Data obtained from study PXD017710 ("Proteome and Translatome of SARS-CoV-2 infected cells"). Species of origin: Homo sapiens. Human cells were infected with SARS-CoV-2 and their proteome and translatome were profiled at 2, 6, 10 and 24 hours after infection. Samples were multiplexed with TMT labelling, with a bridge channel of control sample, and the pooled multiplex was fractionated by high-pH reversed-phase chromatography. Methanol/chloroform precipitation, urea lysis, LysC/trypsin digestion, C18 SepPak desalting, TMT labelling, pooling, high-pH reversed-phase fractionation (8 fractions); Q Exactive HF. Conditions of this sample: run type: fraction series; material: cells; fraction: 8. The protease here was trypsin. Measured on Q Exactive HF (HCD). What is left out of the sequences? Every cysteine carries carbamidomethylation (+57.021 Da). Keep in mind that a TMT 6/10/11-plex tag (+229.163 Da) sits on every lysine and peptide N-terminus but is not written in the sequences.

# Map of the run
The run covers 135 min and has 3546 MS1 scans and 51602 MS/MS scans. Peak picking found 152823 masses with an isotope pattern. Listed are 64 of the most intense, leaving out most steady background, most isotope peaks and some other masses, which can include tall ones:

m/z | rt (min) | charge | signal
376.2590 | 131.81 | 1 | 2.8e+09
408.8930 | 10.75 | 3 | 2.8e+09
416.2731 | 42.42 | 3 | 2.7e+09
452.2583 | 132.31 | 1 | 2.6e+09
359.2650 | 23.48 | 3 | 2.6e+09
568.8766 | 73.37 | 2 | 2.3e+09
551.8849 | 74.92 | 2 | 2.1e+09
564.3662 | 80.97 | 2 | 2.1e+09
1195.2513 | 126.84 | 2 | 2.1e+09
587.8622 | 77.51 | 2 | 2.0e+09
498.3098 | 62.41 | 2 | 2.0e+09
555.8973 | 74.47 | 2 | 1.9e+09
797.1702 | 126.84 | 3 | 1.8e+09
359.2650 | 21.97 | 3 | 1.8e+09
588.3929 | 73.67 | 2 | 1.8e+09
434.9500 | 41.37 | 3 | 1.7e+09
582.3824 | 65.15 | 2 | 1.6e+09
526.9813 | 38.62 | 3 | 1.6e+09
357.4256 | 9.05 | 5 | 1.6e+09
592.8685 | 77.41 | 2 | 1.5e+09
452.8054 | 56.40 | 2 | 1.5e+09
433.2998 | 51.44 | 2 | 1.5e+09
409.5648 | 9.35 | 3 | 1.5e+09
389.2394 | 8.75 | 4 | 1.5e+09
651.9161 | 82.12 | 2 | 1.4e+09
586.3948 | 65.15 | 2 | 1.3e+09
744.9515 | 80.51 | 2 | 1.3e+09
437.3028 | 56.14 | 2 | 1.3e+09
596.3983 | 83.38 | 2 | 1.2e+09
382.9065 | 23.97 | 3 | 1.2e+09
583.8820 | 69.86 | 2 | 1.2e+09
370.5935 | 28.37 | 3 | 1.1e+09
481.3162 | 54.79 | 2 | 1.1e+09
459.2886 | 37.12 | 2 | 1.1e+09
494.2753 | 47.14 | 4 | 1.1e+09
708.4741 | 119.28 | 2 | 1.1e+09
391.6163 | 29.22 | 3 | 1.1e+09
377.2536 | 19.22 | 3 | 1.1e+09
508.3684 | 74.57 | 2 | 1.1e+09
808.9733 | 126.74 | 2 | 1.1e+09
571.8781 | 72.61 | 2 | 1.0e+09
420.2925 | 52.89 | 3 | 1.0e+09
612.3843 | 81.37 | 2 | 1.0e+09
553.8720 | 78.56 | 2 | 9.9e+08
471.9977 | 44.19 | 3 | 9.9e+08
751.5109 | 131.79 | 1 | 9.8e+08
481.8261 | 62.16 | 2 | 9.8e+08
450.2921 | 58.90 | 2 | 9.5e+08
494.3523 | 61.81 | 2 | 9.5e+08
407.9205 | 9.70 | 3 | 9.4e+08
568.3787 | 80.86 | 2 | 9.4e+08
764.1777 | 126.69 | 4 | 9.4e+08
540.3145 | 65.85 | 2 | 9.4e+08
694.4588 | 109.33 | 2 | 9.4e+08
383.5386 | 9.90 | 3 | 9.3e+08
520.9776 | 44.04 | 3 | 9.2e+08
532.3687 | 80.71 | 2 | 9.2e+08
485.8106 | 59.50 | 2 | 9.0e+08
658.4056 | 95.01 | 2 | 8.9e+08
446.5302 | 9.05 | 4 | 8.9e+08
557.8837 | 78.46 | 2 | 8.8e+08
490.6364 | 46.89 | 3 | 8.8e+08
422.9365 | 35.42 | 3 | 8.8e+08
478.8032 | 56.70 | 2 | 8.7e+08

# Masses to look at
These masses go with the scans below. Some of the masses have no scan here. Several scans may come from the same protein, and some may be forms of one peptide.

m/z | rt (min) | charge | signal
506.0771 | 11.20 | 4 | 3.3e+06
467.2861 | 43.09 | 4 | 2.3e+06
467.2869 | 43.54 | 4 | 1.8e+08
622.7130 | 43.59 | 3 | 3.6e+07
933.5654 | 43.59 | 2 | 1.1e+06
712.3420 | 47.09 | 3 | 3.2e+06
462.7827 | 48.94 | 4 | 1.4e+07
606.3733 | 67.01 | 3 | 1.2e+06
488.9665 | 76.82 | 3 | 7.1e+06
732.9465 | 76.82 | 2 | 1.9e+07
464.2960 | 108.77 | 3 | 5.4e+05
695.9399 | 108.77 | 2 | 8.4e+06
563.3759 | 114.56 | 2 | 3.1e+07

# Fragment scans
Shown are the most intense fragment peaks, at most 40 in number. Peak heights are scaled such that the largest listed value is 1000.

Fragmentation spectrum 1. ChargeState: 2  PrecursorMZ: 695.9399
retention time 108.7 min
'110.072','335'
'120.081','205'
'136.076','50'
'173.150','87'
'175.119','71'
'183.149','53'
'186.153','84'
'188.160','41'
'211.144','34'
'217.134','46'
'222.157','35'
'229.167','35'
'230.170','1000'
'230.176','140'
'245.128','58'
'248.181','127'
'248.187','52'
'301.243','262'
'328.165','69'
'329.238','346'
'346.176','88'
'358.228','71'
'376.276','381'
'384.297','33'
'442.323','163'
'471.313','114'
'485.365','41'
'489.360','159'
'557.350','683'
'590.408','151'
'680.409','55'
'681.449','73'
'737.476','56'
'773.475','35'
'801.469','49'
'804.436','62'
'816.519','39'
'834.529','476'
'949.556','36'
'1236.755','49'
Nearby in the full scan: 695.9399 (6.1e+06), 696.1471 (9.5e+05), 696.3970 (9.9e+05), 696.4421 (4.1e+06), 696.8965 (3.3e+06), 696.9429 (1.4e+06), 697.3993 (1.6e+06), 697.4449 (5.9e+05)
Peak identities:
376.276 y1 +K
489.360 y2 +I
590.408 y3 +T
737.476 y4 +F
834.529 y5 +P
949.556 y6 +D
329.238 b1 +V
442.323 b2 +L
557.350 b3 +D
801.469 b5 +PF
816.519 y5-H2O
301.243 a1
773.475 a5
217.134 int(PF-CO)
245.128 int(PF)
328.165 int(PFT-H2O)
346.176 int(PFT)
120.081 Imm-F
230.170 tag ion
Call: VLDPFTIK (95%)
Protein: Transketolase (TKT, P29401) (or a close relative)

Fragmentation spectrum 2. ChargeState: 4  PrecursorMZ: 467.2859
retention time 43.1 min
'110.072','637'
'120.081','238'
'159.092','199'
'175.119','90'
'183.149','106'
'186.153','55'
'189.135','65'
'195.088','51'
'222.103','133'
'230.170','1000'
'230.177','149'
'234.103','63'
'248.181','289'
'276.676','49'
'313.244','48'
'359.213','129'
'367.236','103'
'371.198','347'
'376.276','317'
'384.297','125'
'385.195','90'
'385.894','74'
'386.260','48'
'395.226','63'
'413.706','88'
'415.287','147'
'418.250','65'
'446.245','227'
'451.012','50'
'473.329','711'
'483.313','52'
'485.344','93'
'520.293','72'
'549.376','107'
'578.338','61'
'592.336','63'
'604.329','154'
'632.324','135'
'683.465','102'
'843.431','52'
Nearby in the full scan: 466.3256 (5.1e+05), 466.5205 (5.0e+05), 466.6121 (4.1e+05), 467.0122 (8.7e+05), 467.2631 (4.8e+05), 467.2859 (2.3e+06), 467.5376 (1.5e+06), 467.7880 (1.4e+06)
Peak identities:
376.276 y1 +K
473.329 y2 +P
683.465 y4 +PL
549.376 y6^2 +GK
359.213 b1 +E
446.245 b2 +S
632.324 b3 +W
385.195 b4^2 +H
413.706 b5^2 +G
592.336 b6^2 +K
395.226 b6^3
418.250 a2
604.329 a3
195.088 int(HG)
415.287 int(GK)
110.072 Imm-H
159.092 Imm-W
230.170 tag ion
Call: ESWHGKPLPK (99%)
Protein: Transketolase (TKT, P29401)

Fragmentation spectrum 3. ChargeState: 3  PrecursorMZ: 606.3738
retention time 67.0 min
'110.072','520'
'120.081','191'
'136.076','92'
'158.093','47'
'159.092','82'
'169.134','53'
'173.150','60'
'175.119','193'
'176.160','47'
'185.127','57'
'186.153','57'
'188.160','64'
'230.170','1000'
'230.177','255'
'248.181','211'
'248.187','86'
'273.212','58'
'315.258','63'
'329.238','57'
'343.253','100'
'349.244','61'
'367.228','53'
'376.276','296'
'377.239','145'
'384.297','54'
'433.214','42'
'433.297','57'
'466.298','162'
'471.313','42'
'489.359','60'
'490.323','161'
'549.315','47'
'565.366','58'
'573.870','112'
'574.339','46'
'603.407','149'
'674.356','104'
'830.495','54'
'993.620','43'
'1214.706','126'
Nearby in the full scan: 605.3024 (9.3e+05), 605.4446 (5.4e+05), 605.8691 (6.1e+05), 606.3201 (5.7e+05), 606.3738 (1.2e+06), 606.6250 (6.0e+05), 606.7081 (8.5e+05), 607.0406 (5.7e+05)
Peak identities:
175.119 y1 +R
1214.706 y9
377.239 b1 +F
490.323 b2 +L
603.407 b3 +L
158.093 y1-NH3
349.244 a1
120.081 Imm-F
230.170 tag ion
Call: FLLPSQSSKPVR (90%)
Protein: Pleckstrin homology domain-containing family F member 2 (PLEKHF2, Q9H8W4)

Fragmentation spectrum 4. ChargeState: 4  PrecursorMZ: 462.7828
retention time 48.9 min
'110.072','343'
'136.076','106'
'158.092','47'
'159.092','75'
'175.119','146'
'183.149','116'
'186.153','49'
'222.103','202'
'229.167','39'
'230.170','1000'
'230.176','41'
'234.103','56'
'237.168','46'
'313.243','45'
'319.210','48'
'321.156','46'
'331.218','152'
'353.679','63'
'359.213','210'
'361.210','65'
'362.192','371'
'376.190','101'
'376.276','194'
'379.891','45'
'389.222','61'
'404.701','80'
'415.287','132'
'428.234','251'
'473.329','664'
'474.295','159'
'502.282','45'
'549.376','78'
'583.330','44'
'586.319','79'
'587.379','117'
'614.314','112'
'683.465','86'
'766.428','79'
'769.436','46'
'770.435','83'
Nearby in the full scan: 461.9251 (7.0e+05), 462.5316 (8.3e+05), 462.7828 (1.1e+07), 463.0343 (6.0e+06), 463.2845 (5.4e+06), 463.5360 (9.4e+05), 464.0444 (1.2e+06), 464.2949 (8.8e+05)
Compared with scan 2, this peptide measures about 18.01 Da lighter. Recurring here: scan 2's b1, y1, y2, y4 and y6^2. Moved by the same mass, divided by the ion's charge: that scan's b2 to 428.234, b3 to 614.314, b4^2 to 376.190, b5^2 to 404.701, b6^2 to 583.330.
Peak identities:
376.276 y1 +K
473.329 y2 +P
237.168 y2^2
683.465 y4 +PL
549.376 y6^2 +GK
474.295 y8^3 +WH
359.213 b1 +E
428.234 b2 +S(-18.01)
614.314 b3 +W
376.190 b4^2 +H
404.701 b5^2 +G
583.330 b6^2 +K
389.222 b6^3
331.218 a1
586.319 a3
415.287 int(GK)
110.072 Imm-H
159.092 Imm-W
230.170 tag ion
Call: ES(-18.01)WHGKPLPK (85%)
Protein: Transketolase (TKT, P29401)

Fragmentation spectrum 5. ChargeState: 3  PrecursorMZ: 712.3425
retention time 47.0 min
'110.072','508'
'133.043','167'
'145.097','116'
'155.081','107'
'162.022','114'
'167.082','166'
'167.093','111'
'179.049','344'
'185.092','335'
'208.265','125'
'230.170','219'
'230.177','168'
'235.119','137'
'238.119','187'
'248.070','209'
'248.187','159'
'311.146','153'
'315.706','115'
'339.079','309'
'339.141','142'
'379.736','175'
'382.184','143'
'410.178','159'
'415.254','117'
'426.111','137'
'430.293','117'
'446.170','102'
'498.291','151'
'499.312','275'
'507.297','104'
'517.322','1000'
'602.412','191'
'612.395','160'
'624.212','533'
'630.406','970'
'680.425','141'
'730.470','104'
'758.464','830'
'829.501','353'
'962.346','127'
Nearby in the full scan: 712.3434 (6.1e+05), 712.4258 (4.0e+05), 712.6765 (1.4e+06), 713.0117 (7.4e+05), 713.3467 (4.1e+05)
Peak identities:
179.049 y1 +C
339.079 y2 +C
426.111 y3 +S
624.212 y5 +PT
962.346 y9
430.293 b2 +IS
517.322 b3 +S
630.406 b4 +I
758.464 b5 +Q
829.501 b6 +A
499.312 b3-H2O
612.395 b4-H2O
602.412 a4
730.470 a5
235.119 int(HP)
248.070 int(SC)
339.141 int(GSGH)
446.170 int(PTSC)
110.072 Imm-H
133.043 Imm-C(cam)
230.170 tag ion
Call: ISSIQATTAAGSGHPTSCC (99%)
Protein: Transketolase (TKT, P29401)

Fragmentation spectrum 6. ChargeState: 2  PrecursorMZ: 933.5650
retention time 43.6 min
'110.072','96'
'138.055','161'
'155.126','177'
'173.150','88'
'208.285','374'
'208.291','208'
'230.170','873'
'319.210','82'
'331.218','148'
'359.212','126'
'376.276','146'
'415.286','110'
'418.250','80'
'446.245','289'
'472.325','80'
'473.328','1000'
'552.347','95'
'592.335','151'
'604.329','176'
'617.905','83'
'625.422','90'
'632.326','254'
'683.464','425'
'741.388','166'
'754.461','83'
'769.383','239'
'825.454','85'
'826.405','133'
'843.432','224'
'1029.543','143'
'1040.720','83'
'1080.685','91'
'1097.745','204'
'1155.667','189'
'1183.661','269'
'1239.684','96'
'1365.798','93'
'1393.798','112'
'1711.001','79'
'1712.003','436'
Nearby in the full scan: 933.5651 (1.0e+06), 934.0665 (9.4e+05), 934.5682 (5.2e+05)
The same neutral mass as scan 2, at another charge. Shared peaks include that scan's b1, b2, b3, b6^2, y1, y2 and y4.
Peak identities:
376.276 y1 +K
473.328 y2 +P
683.464 y4 +PL
1040.720 y5 +K
1097.745 y6 +G
617.905 y7^2 +H
754.461 y9^2 +SW
359.212 b1 +E
446.245 b2 +S
632.326 b3 +W
769.383 b4 +H
826.405 b5 +G
1183.661 b6 +K
592.335 b6^2
1393.798 b8 +PL
331.218 a1
418.250 a2
604.329 a3
741.388 a4
1155.667 a6
1365.798 a8
415.286 int(GK)
552.347 int(HGK)
625.422 int(GKPL)
110.072 Imm-H
230.170 tag ion
Call: ESWHGKPLPK (99%)
Protein: Transketolase (TKT, P29401)

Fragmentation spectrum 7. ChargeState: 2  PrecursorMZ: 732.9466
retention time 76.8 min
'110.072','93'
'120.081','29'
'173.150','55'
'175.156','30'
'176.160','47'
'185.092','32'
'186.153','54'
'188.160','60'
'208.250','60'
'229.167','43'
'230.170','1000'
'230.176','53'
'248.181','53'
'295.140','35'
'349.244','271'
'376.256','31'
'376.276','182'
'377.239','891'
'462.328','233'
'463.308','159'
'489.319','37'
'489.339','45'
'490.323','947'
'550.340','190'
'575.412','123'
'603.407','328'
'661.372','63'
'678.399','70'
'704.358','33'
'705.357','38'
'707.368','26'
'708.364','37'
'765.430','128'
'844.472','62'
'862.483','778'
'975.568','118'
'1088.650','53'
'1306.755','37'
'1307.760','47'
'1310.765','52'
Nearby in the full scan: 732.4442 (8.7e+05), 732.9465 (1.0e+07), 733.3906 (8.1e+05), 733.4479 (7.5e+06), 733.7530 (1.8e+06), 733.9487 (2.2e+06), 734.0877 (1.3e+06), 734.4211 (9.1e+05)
Relative to scan 3, the neutral mass is about 352.22 Da lighter. The peaks in common include that scan's b1, b2 and b3. Moved by the same mass: scan 3's y9 to 862.483 (y6 here).
Peak identities:
376.276 y1 +K
463.308 y2 +S
550.340 y3 +S
678.399 y4 +Q
765.430 y5 +S
862.483 y6 +P
975.568 y7 +L
1088.650 y8 +L
377.239 b1 +F
490.323 b2 +L
603.407 b3 +L
661.372 y4-NH3
844.472 y6-H2O
349.244 a1
462.328 a2
575.412 a3
185.092 int(PS)
120.081 Imm-F
230.170 tag ion
Call: FLLPSQSSK (99%)
Protein: Pleckstrin homology domain-containing family F member 2 (PLEKHF2, Q9H8W4)

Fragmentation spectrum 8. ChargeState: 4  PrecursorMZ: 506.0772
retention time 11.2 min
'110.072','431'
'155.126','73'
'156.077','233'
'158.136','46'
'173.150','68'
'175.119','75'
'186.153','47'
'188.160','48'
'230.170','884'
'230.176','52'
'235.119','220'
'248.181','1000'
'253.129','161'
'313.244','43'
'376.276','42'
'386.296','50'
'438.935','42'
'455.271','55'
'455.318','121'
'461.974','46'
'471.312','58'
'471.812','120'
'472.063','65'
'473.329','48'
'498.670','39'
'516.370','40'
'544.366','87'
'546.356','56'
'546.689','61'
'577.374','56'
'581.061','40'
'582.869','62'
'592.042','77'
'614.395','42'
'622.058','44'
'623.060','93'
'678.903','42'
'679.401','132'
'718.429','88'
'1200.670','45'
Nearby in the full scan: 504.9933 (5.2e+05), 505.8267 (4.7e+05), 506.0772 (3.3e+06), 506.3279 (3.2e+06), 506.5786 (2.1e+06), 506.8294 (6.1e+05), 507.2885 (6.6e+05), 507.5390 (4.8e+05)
Peak identities: none
Call: not identified

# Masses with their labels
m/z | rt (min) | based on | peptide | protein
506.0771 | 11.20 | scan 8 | no label | -
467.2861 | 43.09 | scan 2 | ESWHGKPLPK | TKT
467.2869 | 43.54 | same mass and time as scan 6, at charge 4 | ESWHGKPLPK | TKT
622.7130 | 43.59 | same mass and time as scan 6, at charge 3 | ESWHGKPLPK | TKT
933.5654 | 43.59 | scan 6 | ESWHGKPLPK | TKT
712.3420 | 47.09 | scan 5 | ISSIQATTAAGSGHPTSCC | TKT
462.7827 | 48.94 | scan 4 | ES(-18.01)WHGKPLPK | TKT
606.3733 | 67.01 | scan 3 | FLLPSQSSKPVR | PLEKHF2
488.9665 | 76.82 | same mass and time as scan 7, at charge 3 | FLLPSQSSK | PLEKHF2
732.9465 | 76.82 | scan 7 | FLLPSQSSK | PLEKHF2
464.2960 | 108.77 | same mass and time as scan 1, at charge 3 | VLDPFTIK | TKT (or a close relative)
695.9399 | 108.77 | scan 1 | VLDPFTIK | TKT (or a close relative)
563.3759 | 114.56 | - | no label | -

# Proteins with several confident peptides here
- Scans 1, 2, 4, 5 and 6: 3 peptides of Transketolase (TKT, P29401). These scans cover residues 24-42, 255-264 and 531-538 of its 623 residues. 1 of the peptides could also come from a close relative.
- Scans 3 and 7: 2 peptides of Pleckstrin homology domain-containing family F member 2 (PLEKHF2, Q9H8W4). These scans cover residues 191-202 of its 249 residues.